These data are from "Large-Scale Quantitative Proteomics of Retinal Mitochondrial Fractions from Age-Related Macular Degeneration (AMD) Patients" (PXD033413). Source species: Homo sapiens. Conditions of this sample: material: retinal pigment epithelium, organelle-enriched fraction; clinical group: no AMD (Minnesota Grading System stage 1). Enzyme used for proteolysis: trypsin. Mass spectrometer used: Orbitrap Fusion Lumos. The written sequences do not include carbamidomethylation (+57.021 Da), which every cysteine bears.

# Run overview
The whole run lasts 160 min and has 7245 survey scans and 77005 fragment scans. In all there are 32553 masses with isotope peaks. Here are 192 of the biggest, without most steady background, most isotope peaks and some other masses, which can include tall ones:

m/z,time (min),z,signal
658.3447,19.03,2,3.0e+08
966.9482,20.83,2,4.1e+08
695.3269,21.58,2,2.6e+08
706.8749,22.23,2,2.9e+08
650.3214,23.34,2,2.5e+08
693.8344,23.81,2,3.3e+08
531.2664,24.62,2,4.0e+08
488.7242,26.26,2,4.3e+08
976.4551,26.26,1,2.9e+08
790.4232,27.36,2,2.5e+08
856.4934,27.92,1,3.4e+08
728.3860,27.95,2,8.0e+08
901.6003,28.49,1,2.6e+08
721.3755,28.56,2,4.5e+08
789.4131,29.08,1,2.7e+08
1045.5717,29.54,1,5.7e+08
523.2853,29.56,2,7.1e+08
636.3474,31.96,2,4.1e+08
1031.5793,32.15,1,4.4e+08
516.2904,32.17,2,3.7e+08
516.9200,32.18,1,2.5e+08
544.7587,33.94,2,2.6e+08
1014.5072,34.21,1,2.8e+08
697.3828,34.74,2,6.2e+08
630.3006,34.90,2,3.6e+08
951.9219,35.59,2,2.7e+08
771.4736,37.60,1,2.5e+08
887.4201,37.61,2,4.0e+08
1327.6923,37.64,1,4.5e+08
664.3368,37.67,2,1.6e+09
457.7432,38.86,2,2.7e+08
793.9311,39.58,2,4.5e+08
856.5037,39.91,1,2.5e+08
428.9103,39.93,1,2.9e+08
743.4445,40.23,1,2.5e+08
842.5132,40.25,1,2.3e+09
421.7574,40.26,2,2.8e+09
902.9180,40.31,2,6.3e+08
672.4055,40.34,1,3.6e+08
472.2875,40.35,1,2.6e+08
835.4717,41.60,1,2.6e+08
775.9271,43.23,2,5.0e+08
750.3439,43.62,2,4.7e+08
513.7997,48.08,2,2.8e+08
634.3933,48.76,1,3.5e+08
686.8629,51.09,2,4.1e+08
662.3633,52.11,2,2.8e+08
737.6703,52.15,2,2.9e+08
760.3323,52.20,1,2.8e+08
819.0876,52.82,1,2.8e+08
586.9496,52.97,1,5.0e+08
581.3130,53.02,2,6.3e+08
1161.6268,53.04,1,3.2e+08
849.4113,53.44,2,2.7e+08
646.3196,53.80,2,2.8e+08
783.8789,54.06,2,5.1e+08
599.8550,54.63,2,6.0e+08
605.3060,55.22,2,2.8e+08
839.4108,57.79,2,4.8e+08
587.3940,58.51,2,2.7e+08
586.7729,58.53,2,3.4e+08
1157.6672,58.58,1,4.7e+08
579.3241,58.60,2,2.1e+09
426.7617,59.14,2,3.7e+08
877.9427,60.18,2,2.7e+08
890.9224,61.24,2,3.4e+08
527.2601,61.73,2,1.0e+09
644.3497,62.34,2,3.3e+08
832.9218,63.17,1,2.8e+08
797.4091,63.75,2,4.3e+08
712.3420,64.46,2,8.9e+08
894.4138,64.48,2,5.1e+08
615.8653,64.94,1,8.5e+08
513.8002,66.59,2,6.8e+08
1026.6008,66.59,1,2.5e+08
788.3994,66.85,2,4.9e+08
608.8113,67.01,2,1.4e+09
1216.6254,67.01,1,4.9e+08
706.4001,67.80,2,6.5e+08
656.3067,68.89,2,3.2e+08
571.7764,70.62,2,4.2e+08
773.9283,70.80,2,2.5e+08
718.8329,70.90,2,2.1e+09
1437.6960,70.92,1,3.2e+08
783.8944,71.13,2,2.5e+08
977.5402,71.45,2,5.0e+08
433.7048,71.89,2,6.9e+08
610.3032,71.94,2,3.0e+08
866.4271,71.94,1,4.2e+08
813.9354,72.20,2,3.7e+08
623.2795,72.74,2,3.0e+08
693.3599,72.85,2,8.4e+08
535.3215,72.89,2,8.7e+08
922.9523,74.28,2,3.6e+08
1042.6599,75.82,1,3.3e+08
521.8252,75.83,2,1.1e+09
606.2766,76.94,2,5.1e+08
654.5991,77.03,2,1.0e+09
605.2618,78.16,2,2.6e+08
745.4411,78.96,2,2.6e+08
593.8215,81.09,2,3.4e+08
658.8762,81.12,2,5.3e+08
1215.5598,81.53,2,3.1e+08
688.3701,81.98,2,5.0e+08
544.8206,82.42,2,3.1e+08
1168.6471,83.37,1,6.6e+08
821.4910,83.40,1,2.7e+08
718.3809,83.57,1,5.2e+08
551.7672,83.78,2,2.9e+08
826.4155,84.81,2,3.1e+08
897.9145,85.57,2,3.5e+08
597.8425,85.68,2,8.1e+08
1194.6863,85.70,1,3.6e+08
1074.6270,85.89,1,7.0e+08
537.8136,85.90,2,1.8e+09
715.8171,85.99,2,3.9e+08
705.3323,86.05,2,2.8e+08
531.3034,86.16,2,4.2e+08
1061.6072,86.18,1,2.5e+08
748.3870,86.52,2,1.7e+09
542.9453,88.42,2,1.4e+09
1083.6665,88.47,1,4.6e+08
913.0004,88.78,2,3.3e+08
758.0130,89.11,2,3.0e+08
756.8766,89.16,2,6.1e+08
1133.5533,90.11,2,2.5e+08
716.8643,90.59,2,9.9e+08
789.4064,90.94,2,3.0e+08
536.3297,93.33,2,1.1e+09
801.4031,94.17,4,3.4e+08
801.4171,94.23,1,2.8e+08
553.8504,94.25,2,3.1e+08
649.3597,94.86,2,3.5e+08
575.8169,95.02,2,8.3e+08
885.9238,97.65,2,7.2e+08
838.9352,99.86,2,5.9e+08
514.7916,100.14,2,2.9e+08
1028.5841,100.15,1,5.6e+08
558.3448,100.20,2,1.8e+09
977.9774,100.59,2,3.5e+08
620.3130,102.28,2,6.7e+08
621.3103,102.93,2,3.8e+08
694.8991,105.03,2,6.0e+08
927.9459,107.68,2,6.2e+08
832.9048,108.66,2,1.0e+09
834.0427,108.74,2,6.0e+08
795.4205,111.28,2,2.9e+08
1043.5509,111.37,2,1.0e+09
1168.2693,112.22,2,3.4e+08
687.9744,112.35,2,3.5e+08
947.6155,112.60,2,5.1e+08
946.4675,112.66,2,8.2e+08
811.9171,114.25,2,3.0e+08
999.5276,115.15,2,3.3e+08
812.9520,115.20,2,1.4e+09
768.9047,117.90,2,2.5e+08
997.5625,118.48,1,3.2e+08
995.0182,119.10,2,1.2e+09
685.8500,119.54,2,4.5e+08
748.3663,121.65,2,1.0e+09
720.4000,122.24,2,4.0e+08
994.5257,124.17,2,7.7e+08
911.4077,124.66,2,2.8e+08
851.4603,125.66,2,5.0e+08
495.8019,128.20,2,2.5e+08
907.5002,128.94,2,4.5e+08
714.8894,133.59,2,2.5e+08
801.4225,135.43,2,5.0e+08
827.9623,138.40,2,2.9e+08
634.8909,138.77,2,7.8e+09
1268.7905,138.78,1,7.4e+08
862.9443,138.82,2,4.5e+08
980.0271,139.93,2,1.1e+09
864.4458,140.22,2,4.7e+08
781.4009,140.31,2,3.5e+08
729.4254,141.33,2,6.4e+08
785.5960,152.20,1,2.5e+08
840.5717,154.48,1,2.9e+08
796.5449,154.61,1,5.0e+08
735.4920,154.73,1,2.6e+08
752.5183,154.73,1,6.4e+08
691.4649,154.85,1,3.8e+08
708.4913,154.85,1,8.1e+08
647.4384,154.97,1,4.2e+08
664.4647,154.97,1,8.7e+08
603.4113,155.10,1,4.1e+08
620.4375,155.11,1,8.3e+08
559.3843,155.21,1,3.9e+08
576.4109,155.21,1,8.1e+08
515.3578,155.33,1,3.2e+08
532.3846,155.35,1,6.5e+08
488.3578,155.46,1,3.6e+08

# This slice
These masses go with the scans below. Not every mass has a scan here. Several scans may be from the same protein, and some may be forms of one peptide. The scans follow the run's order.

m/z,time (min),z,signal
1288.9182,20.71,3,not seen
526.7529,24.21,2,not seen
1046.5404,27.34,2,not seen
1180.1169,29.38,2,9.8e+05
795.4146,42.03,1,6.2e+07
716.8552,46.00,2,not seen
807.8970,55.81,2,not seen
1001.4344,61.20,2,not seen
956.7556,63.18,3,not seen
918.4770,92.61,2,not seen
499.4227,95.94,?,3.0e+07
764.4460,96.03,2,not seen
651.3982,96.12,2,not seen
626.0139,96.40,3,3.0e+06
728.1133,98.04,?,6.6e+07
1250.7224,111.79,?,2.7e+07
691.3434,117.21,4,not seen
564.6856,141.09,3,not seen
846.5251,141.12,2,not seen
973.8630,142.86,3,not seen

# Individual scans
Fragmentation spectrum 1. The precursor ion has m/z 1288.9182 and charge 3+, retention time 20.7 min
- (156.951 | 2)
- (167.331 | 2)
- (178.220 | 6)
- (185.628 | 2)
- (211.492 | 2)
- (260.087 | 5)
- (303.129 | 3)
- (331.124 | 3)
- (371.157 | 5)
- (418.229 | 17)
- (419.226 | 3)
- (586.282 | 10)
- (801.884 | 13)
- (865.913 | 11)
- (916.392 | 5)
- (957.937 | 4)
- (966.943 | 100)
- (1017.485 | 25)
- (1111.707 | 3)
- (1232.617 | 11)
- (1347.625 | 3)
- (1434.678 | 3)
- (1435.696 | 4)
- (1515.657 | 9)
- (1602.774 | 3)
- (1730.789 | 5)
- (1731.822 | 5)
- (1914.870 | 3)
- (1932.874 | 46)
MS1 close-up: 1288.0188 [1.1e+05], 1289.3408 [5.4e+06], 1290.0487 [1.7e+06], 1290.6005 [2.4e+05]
Assignments:
b16: 1932.87
b16^2: 966.94
b14-NH3: 1730.79
b16-H2O: 1914.87
b16-H2O^2: 957.94
int. SQD: 331.12
Top candidate: MMNFSNIM(+15.99)NYMKLLGQYCPGGELFDYIISQDR
Posterior probability: 0.15
Competing matches: MM(+15.99)NFSNIMNYMKLLGQYCPGGELFDYIISQDR (prob. 0.15); M(+15.99)MNFSNIMNYMKLLGQYCPGGELFDYIISQDR (prob. 0.15); MMNFSNIMNYM(+15.99)KLLGQYCPGGELFDYIISQDR (prob. 0.15)
The peaks do not settle the modification site.
From: Isoform 5 of Maternal embryonic leucine zipper kinase (MELK, Q14680-5), if the peptide is right

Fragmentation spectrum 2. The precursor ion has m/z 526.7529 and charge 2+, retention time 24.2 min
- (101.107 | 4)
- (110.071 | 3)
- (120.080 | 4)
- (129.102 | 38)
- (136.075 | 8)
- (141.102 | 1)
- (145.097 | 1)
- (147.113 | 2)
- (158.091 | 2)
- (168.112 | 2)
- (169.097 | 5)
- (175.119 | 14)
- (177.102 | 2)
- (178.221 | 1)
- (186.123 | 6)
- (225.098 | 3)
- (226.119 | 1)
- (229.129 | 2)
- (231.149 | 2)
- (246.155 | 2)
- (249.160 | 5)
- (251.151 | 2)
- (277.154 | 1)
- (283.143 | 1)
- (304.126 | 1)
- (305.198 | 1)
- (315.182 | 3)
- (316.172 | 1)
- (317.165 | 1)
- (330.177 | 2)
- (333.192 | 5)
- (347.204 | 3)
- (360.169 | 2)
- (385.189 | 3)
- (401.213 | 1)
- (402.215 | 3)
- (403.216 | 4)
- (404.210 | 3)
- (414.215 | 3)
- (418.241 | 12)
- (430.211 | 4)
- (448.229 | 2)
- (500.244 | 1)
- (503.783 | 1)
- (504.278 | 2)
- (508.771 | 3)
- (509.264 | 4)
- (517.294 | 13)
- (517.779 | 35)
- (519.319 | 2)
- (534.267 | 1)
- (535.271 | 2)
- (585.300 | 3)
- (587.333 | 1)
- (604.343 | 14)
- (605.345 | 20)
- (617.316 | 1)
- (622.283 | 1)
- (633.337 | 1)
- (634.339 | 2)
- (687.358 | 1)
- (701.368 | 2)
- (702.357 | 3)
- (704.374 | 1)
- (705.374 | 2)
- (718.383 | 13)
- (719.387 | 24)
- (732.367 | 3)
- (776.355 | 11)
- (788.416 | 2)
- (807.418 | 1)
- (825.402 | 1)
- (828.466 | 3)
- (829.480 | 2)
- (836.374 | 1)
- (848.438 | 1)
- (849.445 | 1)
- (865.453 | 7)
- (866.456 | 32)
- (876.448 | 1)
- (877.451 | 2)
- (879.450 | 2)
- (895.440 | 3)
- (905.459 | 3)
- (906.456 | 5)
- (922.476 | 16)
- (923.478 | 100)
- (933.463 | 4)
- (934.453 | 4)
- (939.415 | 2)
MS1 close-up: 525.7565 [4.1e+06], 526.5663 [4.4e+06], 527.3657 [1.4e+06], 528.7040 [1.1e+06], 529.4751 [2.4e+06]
Assignments:
y1 +R: 175.12
y3 +AS: 333.19
y6 +SDS: 622.28
y7^2 +P: 360.17
y8 +G: 776.36
y9 +Y: 939.42
b2 +IY: 277.15
y1-NH3: 158.09
b5-H2O: 500.24
a2: 249.16
immonium Y: 136.08
Top candidate: IYGPSDSASR
Posterior probability: 0.80
Competing matches: nothing close
From: Plexin domain-containing protein 2 (PLXDC2, Q6UX71), if the peptide is right
Another precursor seems to contribute: KGFNSVATAR [z=2] - b2 186.12, y2 246.16, y3 347.20, y4 418.24, b5 534.27, y6 604.34, b6 633.34, b7 704.37, y7 718.38, y8 865.45, y9 922.48

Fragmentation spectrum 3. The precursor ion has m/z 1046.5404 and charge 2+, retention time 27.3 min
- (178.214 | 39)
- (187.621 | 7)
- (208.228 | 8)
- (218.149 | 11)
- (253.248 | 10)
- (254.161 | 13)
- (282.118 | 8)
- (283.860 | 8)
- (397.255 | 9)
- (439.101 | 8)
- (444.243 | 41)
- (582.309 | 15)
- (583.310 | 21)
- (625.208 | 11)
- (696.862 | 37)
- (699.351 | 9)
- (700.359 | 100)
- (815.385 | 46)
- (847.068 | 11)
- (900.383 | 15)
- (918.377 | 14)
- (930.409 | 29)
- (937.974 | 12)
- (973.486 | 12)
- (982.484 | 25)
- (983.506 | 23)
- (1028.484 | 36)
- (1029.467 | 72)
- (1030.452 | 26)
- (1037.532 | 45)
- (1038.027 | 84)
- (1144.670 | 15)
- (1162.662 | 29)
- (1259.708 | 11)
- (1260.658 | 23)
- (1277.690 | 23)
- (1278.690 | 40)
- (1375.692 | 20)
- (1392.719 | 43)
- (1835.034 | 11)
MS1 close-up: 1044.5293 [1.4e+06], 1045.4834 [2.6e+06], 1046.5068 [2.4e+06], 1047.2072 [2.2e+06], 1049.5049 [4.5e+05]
Assignments:
y2 +AK: 218.15
y4 +PE: 444.24
y7 +GQA: 700.36
y8 +D: 815.39
y9 +D: 930.41
b2 +RP: 254.16
b10: 1162.66
b11 +D: 1277.69
b12 +D: 1392.72
b12^2: 696.86
b17^2: 937.97
b18^2 +A: 973.49
b11-NH3: 1260.66
b12-NH3: 1375.69
precursor-H2O^2: 1037.53
precursor-NH3^2: 1038.03
Top candidate: RPLRPQVVTDDDGQAPEAK
Posterior probability: 0.90
Competing matches: nothing close
From: Adipocyte plasma membrane-associated protein (APMAP, Q9HDC9)

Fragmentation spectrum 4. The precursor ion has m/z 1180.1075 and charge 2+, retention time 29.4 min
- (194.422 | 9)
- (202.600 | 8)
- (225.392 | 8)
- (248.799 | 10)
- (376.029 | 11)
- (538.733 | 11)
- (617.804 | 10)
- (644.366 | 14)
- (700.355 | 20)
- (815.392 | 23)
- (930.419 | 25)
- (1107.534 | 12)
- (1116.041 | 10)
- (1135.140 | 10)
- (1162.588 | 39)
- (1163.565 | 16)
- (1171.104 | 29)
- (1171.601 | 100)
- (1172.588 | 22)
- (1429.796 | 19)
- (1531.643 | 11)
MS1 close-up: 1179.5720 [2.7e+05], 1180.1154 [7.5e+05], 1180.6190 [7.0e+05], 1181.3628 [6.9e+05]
Compared with scan 3, the neutral mass is about 267.13 Da heavier. The peaks in common include that scan's y7, y8 and y9. Shifted by that mass: scan 3's b10 to 1429.80 (b12 here).
Assignments:
y7: 700.36
y8 +D: 815.39
y9 +D: 930.42
b12: 1429.80
precursor-H2O^2: 1171.10
precursor-NH3^2: 1171.60
Top candidate: (-17.03)-QRRPLRPQVVTDDDGQAPEAK
Posterior probability: 0.60
Competing matches: nothing close
From: Adipocyte plasma membrane-associated protein (APMAP, Q9HDC9), if the peptide is right

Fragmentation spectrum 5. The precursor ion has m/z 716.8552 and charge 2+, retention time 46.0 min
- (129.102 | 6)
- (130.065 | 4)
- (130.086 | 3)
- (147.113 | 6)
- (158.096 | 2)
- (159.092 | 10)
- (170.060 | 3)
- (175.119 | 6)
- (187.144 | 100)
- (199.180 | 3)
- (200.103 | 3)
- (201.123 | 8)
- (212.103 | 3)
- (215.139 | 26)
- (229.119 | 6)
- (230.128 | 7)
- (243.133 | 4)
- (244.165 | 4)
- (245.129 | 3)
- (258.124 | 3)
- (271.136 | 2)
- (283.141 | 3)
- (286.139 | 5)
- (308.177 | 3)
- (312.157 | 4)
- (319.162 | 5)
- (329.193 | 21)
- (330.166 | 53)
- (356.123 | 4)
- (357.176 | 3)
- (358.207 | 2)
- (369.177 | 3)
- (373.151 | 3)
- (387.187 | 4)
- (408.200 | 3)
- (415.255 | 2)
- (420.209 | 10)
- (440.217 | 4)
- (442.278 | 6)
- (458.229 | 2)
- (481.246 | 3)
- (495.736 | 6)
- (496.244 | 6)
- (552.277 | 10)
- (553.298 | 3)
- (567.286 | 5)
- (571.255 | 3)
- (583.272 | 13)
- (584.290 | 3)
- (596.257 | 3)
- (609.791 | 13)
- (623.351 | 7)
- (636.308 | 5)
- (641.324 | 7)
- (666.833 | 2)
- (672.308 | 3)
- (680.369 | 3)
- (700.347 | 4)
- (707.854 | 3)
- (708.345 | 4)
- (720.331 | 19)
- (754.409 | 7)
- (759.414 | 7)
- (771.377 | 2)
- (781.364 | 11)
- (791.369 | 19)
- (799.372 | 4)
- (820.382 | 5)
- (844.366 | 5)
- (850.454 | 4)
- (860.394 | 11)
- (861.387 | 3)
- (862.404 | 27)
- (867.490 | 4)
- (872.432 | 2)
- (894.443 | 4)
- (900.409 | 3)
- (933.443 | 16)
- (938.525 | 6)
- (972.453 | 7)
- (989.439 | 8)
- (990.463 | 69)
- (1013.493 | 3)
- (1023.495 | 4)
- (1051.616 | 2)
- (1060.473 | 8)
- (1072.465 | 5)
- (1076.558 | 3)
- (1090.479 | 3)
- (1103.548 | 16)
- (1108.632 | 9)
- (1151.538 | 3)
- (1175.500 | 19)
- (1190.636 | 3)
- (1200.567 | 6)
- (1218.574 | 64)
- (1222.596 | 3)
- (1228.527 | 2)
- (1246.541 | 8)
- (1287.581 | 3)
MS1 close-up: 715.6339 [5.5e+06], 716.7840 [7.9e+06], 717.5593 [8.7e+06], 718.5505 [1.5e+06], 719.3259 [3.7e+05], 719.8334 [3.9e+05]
Assignments:
y1 +K: 147.11
y3 +GD: 319.16
y4 +T: 420.21
y5 +Y: 583.27
y6 +H: 720.33
y7 +A: 791.37
y8 +A: 862.40
y9 +A: 933.44
y10 +G: 990.46
y10^2: 495.74
y11 +L: 1103.55
y11^2: 552.28
y12 +D: 1218.57
y12^2: 609.79
b2 +TI: 215.14
b3 +D: 330.17
y1-H2O: 129.10
y1-NH3: 130.09
y7-H2O^2: 387.19
y10-H2O: 972.45
y12-H2O: 1200.57
b3-H2O: 312.16
b6-H2O: 553.30
a2: 187.14
precursor-H2O^2: 707.85
precursor-NH3^2: 708.35
int. GAA: 200.10
int. ID-CO: 201.12
int. ID: 229.12
int. DLG: 286.14
int. DLGA: 357.18
Top candidate: TIDLGAAAHYTGDK
Posterior probability: 0.99
Competing matches: nothing close
From: Clathrin interactor 1 (CLINT1, Q14677)
Another precursor seems to contribute: STHGLAILGPENPK [z=2] - y2 244.17, y3 358.21, b6 567.29, y6 641.32, b7 680.37, y7 754.41, y8 867.49, y9 938.53, y10 1051.62, y11 1108.63

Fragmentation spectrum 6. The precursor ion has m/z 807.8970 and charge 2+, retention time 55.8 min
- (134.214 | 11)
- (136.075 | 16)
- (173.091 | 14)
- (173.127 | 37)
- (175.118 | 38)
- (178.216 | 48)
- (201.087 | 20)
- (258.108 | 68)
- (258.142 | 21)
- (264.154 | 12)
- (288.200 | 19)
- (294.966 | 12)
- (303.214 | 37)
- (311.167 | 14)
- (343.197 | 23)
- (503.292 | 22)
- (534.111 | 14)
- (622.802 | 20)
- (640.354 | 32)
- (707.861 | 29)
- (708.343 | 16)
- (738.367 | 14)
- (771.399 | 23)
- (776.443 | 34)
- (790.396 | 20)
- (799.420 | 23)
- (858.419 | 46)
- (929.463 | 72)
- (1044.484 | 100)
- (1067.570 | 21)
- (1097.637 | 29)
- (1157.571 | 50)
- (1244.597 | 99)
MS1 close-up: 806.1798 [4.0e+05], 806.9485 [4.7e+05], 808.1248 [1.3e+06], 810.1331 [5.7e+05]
Assignments:
y1 +R: 175.12
y2 +L: 288.20
y4 +SQ: 503.29
y5 +H: 640.35
y6 +M: 771.40
y7 +S: 858.42
y8 +A: 929.46
y9 +D: 1044.48
y10 +L: 1157.57
y11 +S: 1244.60
y11^2: 622.80
y13^2 +GL: 707.86
b2 +AE: 201.09
b3 +G: 258.11
a2: 173.09
int. GLS: 258.14
Top candidate: AEGLSLDASMHSQLR
Posterior probability: 0.99
Competing matches: nothing close
From: ATP-binding cassette sub-family C member 5 (ABCC5, O15440)

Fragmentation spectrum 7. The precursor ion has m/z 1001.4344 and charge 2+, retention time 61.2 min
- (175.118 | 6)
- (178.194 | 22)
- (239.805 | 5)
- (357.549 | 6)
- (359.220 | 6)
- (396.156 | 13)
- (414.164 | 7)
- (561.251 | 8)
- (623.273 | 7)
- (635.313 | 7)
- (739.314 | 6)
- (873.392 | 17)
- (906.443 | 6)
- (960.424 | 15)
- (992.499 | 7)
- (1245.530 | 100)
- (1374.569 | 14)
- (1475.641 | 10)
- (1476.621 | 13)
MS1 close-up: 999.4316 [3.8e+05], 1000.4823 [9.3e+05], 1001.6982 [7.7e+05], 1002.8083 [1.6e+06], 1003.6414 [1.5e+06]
Assignments:
y1 +R: 175.12
y4 +PCE: 561.25
y7 +PQS: 873.39
y8 +S: 960.42
y11 +PGM: 1245.53
y11^2: 623.27
y12 +E: 1374.57
y13 +T: 1475.64
b3 +YSY: 414.16
b3-H2O: 396.16
Top candidate: YSYLTEPGMSPQSPCER
Posterior probability: 0.99
Competing matches: nothing close
From: Isoform 2 of Ankyrin-3 (ANK3, Q12955-4) (or a close relative)

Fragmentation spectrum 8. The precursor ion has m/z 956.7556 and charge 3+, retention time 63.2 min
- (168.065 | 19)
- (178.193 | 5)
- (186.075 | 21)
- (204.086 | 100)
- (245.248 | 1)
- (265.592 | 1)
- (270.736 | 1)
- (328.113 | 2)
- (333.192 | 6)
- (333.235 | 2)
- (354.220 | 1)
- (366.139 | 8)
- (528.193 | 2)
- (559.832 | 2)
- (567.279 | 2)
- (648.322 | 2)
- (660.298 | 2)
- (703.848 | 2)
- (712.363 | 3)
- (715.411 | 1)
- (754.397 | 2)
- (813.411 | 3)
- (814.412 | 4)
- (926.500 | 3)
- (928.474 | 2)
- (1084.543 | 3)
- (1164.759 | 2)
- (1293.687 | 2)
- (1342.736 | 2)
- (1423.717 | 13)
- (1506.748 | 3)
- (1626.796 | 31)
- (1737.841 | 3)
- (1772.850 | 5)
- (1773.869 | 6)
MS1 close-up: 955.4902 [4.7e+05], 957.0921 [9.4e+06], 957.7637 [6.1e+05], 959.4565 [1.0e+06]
Assignments:
y5: 567.28
y7 +FV: 813.41
y8 +L: 926.50
y12^2: 648.32
b10: 928.47
HexNAc-2H2O: 168.07
HexNAc-H2O: 186.08
HexNAc: 204.09
HexHexNAc: 366.14
Hex2HexNAc: 528.19
Y0^2: 712.36
Y0: 1423.72
Y1: 1626.80
Y1+Fuc: 1772.85
Top candidate: AGPN(+1444.53)GTLFVADAYK
Posterior probability: 0.90
Competing matches: nothing close
From: Adipocyte plasma membrane-associated protein (APMAP, Q9HDC9)

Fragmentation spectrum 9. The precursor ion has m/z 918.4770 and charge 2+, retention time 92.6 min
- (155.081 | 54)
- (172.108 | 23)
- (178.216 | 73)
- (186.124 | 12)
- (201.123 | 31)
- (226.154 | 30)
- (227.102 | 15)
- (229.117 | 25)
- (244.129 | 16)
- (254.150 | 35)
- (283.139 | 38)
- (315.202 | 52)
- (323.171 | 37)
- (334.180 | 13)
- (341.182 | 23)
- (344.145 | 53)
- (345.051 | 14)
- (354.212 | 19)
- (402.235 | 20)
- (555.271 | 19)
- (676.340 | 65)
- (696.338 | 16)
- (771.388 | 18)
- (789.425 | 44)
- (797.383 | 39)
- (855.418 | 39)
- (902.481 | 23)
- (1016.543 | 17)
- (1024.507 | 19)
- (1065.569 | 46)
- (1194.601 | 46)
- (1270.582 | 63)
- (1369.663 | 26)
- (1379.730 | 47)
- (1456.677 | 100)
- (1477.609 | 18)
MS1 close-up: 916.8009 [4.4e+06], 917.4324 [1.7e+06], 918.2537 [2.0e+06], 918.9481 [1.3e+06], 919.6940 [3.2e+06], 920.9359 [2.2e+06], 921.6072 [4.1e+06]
Assignments:
y6: 676.34
y7 +I: 789.43
y9 +YI: 1065.57
y10 +E: 1194.60
y12 +GK: 1379.73
b2 +DI: 229.12
b3 +D: 344.15
b7: 771.39
a2: 201.12
Top candidate: DIDIGKEYIIPSPGYR
Posterior probability: 0.90
Competing matches: nothing close
From: ATP-binding cassette sub-family C member 5 (ABCC5, O15440)

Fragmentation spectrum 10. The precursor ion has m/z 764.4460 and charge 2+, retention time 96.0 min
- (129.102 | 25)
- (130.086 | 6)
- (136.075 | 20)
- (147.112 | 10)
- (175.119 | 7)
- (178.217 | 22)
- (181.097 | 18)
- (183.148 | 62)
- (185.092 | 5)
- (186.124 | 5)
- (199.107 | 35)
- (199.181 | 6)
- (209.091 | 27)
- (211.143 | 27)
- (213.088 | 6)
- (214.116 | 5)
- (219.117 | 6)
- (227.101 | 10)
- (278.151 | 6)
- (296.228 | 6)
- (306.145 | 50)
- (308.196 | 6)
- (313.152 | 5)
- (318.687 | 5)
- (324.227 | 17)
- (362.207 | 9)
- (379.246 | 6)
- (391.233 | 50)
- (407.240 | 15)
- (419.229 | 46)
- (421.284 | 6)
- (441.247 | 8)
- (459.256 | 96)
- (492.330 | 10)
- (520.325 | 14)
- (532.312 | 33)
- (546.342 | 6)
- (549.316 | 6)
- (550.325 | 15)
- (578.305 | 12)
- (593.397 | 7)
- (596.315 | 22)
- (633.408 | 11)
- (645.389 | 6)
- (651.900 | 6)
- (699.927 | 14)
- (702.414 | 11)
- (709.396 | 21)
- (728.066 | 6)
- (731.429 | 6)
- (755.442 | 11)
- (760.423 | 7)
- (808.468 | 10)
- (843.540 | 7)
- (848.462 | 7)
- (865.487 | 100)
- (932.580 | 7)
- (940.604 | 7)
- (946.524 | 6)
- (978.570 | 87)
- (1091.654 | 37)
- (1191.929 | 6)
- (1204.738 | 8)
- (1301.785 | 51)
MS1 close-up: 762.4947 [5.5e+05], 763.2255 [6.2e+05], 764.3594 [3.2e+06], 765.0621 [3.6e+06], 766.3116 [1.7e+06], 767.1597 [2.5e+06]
Assignments:
y1 +K: 147.11
y3 +NT: 362.21
y4 +P: 459.26
y5 +H: 596.32
y6 +L: 709.40
y7 +V: 808.47
y8 +G: 865.49
y9 +L: 978.57
y10 +L: 1091.65
y11 +L: 1204.74
y12 +P: 1301.79
y13^2 +P: 699.93
b2 +EP: 227.10
b5 +PLL: 550.33
b9: 932.58
y1-H2O: 129.10
y1-NH3: 130.09
y4-H2O: 441.25
y5-H2O: 578.31
y8-NH3: 848.46
b2-H2O: 209.09
b3-H2O: 306.15
b4-H2O: 419.23
b5-H2O: 532.31
b6-H2O: 645.39
b7-H2O: 702.41
a2: 199.11
precursor-H2O^2: 755.44
int. PL-CO: 183.15
int. PL: 211.14
int. PPL: 308.20
int. PNT: 313.15
int. PLL: 324.23
int. GVLH: 407.24
int. PLLLGV: 593.40
Top candidate: EPPLLLGVLHPNTK
Posterior probability: 0.99
Competing matches: nothing close
From: Adipocyte plasma membrane-associated protein (APMAP, Q9HDC9)

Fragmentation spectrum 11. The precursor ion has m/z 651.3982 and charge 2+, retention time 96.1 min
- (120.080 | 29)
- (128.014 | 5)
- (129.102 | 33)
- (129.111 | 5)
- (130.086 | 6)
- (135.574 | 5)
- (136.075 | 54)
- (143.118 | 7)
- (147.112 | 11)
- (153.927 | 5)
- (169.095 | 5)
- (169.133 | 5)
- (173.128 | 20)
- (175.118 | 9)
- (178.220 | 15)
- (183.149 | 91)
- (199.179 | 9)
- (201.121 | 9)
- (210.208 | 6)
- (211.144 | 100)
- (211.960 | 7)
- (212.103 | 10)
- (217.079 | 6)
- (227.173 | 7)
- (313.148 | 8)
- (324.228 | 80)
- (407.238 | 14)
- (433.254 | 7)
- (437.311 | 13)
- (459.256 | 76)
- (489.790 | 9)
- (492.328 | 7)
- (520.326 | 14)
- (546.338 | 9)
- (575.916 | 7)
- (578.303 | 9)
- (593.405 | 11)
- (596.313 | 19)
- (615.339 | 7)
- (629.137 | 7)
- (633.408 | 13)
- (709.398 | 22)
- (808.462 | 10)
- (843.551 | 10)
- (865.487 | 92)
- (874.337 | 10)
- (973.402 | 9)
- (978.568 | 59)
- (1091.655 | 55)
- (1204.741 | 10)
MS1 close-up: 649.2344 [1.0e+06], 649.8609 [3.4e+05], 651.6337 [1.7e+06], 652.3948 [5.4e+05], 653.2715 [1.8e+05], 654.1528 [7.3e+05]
Relative to scan 10, the neutral mass is about 226.10 Da lighter. Shared peaks include scan 10's y4, y5, y6, y7, y8, y9, y10 and y11. Shifted by that mass: scan 10's b5 to 324.23 (b3 here).
Assignments:
y1 +K: 147.11
y4 +PNT: 459.26
y5 +H: 596.31
y6 +L: 709.40
y7 +V: 808.46
y8 +G: 865.49
y9 +L: 978.57
y9^2: 489.79
y10 +L: 1091.66
y11 +L: 1204.74
b2 +PL: 211.14
b3 +L: 324.23
b4 +L: 437.31
b6 +GV: 593.41
b8 +LH: 843.55
y1-H2O: 129.10
y1-NH3: 130.09
y5-H2O: 578.30
a2: 183.15
int. LL-CO: 199.18
int. PN: 212.10
int. LL: 227.17
int. PNT: 313.15
int. GVLH: 407.24
Top candidate: PLLLGVLHPNTK
Posterior probability: 0.99
Competing matches: nothing close
From: Adipocyte plasma membrane-associated protein (APMAP, Q9HDC9)

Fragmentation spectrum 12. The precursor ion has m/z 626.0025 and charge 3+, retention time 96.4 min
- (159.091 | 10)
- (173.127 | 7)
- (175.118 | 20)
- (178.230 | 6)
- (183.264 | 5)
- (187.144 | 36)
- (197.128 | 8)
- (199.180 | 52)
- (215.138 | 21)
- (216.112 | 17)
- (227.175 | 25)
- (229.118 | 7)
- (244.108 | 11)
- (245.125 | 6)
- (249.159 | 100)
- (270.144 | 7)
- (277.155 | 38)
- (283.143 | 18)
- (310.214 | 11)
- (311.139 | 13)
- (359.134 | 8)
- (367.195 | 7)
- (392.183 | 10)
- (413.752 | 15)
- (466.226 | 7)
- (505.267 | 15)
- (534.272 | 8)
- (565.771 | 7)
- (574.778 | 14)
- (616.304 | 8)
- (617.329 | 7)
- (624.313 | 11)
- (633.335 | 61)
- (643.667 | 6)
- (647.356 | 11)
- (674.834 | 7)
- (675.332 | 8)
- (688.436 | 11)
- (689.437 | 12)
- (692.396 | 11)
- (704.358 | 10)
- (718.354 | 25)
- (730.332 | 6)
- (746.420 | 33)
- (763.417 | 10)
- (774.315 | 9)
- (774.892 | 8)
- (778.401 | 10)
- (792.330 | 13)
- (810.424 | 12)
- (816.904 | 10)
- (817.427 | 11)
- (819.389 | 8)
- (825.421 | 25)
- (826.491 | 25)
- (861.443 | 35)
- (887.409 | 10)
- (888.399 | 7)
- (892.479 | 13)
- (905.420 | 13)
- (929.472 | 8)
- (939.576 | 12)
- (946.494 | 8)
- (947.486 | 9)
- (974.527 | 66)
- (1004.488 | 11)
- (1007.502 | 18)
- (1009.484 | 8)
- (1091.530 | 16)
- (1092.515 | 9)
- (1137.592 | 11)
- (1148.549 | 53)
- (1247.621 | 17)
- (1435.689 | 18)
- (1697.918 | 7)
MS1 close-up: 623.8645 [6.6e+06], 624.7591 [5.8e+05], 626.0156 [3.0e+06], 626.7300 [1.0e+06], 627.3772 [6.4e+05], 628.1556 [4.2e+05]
Assignments:
y1 +R: 175.12
y4 +LMD: 534.27
y5 +L: 647.36
y6 +Y: 810.42
y7 +H: 947.49
y9 +GS: 1091.53
y10 +G: 1148.55
y10^2: 574.78
y11 +V: 1247.62
y11^2: 624.31
y12^2 +T: 674.83
y13 +S: 1435.69
y13^2: 718.35
y14^2 +I: 774.89
y15^2 +T: 825.42
b2 +IL: 227.18
y7-H2O: 929.47
y10-H2O^2: 565.77
y15-NH3^2: 816.90
b3-H2O: 310.21
a2: 199.18
y12^2 13C: 675.33
Top candidate: ILTISTVGGSHYLLMDR
Posterior probability: 0.99
Competing matches: nothing close
From: UDP-glucuronosyltransferase 3A2 (UGT3A2, Q3SY77)

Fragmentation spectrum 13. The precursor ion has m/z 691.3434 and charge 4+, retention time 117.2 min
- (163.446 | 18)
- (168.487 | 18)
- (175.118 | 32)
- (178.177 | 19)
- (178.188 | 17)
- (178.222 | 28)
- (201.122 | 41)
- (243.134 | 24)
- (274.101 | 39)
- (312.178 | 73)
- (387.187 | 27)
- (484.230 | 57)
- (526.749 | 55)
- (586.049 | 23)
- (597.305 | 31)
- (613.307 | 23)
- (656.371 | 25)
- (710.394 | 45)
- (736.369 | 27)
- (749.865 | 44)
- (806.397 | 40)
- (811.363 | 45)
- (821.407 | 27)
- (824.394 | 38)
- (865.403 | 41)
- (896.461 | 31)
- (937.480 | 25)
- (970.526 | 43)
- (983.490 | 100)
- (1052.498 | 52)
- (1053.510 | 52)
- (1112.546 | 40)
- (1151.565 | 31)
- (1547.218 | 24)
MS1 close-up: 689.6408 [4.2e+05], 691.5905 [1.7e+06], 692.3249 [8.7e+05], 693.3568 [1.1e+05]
Assignments:
y1 +R: 175.12
y2 +H: 312.18
y4 +GD: 484.23
y5 +L: 597.31
y6 +L: 710.39
y8 +AD: 896.46
y9 +S: 983.49
y10 +E: 1112.55
y11^2 +L: 613.31
y14^2 +SAD: 749.87
y15^2 +L: 806.40
b8: 824.39
b9 +I: 937.48
b10 +D: 1052.50
b10^2: 526.75
b11 +V: 1151.57
int. LS: 201.12
int. LE: 243.13
int. SAD: 274.10
int. LSAD: 387.19
b10 13C: 1053.51
Top candidate: IQSEHTGAIDVLSADLESADLLGDHR
Posterior probability: 0.98
Competing matches: nothing close
From: Protein TMED8 (TMED8, Q6PL24)

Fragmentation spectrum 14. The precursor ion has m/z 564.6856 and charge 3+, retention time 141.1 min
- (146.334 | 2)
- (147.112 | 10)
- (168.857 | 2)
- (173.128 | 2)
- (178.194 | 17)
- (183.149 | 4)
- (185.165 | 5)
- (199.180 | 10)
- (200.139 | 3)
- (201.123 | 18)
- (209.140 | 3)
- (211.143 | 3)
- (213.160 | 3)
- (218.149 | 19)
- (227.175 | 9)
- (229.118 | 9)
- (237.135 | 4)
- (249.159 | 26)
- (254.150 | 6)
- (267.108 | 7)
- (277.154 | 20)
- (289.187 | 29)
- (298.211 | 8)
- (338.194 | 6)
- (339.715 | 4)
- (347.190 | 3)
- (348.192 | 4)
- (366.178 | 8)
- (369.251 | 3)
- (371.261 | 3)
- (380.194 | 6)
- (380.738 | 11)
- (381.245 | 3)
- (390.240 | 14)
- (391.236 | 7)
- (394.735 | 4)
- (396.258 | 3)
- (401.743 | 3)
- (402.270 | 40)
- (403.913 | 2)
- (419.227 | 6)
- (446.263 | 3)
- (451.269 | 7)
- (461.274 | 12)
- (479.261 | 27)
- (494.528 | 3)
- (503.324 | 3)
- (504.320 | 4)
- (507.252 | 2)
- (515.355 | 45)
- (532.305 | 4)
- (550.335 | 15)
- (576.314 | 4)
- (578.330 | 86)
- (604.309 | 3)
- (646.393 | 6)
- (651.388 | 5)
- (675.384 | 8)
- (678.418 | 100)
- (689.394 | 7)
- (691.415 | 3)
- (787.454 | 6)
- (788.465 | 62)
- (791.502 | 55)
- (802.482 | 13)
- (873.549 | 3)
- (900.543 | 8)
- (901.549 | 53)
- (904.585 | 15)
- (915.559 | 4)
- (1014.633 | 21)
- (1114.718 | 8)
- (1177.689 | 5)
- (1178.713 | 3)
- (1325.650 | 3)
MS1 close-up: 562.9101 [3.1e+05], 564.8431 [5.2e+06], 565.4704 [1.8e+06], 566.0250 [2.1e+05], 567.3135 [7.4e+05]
Assignments:
y1 +K: 147.11
y2 +A: 218.15
y3 +A: 289.19
y4 +L: 402.27
y5 +I: 515.36
y6 +Y: 678.42
y6^2: 339.72
y7 +L: 791.50
y7^2: 396.26
y8 +L: 904.59
y10 +PL: 1114.72
b2 +VL: 213.16
b4 +EH: 479.26
b5 +V: 578.33
b6 +P: 675.38
b6^2: 338.19
b7 +L: 788.47
b7^2: 394.74
b8 +L: 901.55
b9 +L: 1014.63
b10 +Y: 1177.69
y2-H2O: 200.14
y2-NH3: 201.12
a2: 185.17
a4: 451.27
a5: 550.34
a8: 873.55
int. PL-CO: 183.15
int. LL-CO: 199.18
int. HV-CO: 209.14
int. PL: 211.14
int. LL: 227.18
int. HV: 237.14
int. LY-CO: 249.16
int. EH: 267.11
int. LY: 277.15
int. ILA: 298.21
int. EHV: 366.18
int. ILAA: 369.25
int. LEH: 380.19
int. LLY: 390.24
int. YILA: 461.27
int. LLLY: 503.32
Top candidate: VLEHVPLLLYILAAK
Posterior probability: 0.99
Competing matches: nothing close
From: Small integral membrane protein 11 (SMIM11, P58511)
Another precursor seems to contribute: DLLDLLVEAK [z=2] - b2 229.12, y3 347.19, y4 446.26, y7 787.45, y8 900.54

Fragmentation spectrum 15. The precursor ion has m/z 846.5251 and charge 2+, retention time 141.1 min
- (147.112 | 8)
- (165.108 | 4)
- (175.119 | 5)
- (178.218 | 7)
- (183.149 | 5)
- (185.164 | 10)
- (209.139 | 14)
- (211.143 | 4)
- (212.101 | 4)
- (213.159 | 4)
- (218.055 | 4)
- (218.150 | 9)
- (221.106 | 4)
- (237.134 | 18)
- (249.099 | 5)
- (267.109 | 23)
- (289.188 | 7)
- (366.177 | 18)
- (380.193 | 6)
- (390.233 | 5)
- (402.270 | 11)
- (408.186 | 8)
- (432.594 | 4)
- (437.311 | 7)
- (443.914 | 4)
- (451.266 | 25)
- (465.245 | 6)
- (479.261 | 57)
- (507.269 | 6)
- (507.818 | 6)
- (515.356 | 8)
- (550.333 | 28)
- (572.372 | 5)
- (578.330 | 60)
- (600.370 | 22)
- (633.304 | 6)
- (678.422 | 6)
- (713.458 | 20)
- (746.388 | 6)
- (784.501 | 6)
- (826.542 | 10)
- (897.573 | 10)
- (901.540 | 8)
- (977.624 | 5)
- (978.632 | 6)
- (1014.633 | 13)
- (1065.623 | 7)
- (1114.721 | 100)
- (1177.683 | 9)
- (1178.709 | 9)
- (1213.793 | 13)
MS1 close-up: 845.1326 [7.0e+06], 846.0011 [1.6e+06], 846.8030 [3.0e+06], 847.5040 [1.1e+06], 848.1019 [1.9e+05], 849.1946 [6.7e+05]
The same neutral mass as scan 14, in a different charge state and at about the same time. The peaks in common include that scan's b10, y1, y2, y3, y4, y5, y6 and y10.
Assignments:
y1 +K: 147.11
y2 +A: 218.15
y3 +A: 289.19
y4 +L: 402.27
y5 +I: 515.36
y6 +Y: 678.42
y10: 1114.72
y11 +V: 1213.79
b2 +VL: 213.16
b4 +EH: 479.26
b5 +V: 578.33
b8 +PLL: 901.54
b9 +L: 1014.63
b9^2: 507.82
b10 +Y: 1177.68
a2: 185.16
a4: 451.27
a5: 550.33
int. PL-CO: 183.15
int. HV-CO: 209.14
int. PL: 211.14
int. HV: 237.13
int. EH-H2O: 249.10
int. EH: 267.11
int. EHV: 366.18
int. LEH: 380.19
int. PLLL: 437.31
int. PLLLYI: 713.46
Top candidate: VLEHVPLLLYILAAK
Posterior probability: 0.99
Competing matches: nothing close
From: Small integral membrane protein 11 (SMIM11, P58511)

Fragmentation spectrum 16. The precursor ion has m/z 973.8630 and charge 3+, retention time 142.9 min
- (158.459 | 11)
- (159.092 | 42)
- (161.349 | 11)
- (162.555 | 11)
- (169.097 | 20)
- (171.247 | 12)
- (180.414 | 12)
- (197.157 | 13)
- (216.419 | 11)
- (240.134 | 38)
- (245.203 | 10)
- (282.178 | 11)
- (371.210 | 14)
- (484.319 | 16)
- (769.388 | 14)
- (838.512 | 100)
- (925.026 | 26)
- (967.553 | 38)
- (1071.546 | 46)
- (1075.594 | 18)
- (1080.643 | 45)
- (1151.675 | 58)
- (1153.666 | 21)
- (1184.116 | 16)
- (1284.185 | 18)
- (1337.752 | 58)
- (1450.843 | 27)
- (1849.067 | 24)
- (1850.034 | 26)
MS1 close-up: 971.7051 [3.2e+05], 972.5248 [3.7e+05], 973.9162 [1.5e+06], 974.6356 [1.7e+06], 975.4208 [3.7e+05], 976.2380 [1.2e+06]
Assignments:
y4: 484.32
y7 +PEK: 838.51
y8 +E: 967.55
y9 +L: 1080.64
y10 +A: 1151.68
y11 +W: 1337.75
y12 +L: 1450.84
y16^2: 925.03
y24^2: 1284.19
b2 +AP: 169.10
b3 +A: 240.13
b12: 1071.55
int. LWA: 371.21
immonium W: 159.09
Top candidate: APALGGSFAGLEPMGLLWALEPEKPLVR
Posterior probability: 0.90
Competing matches: nothing close
From: Acyl-coenzyme A thioesterase 1 (ACOT1, Q86TX2) (or a close relative)

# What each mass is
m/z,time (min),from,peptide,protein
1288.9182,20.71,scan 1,MMNFSNIM(+15.99)NYMKLLGQYCPGGELFDYIISQDR (only a guess),"MELK, if the peptide is right"
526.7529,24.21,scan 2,IYGPSDSASR (uncertain),"PLXDC2, if the peptide is right"
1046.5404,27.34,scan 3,RPLRPQVVTDDDGQAPEAK,APMAP
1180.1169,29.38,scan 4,(-17.03)-QRRPLRPQVVTDDDGQAPEAK (uncertain),"APMAP, if the peptide is right"
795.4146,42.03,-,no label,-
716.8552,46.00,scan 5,TIDLGAAAHYTGDK,CLINT1
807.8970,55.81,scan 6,AEGLSLDASMHSQLR,ABCC5
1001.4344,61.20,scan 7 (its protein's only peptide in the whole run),YSYLTEPGMSPQSPCER,ANK3 (or a close relative) (rests on one peptide)
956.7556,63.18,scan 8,AGPN(+1444.53)GTLFVADAYK,APMAP
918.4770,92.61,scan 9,DIDIGKEYIIPSPGYR,ABCC5
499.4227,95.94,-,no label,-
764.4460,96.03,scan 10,EPPLLLGVLHPNTK,APMAP
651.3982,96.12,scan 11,PLLLGVLHPNTK,APMAP
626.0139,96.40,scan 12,ILTISTVGGSHYLLMDR,UGT3A2
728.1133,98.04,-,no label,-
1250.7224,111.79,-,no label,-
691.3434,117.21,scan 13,IQSEHTGAIDVLSADLESADLLGDHR,TMED8
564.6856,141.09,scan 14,VLEHVPLLLYILAAK,SMIM11
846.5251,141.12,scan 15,VLEHVPLLLYILAAK,SMIM11
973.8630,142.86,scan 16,APALGGSFAGLEPMGLLWALEPEKPLVR,ACOT1 (or a close relative)

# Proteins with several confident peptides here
- Scans 3, 8, 10 and 11: 4 peptides of Adipocyte plasma membrane-associated protein (APMAP, Q9HDC9). These scans cover residues 11-29, 74-87 and 157-170 of its 416 residues. Scan 4 may belong here too.
- Scans 6 and 9: 2 peptides of ATP-binding cassette sub-family C member 5 (ABCC5, O15440). These scans cover residues 3-18 and 56-70 of its 1437 residues.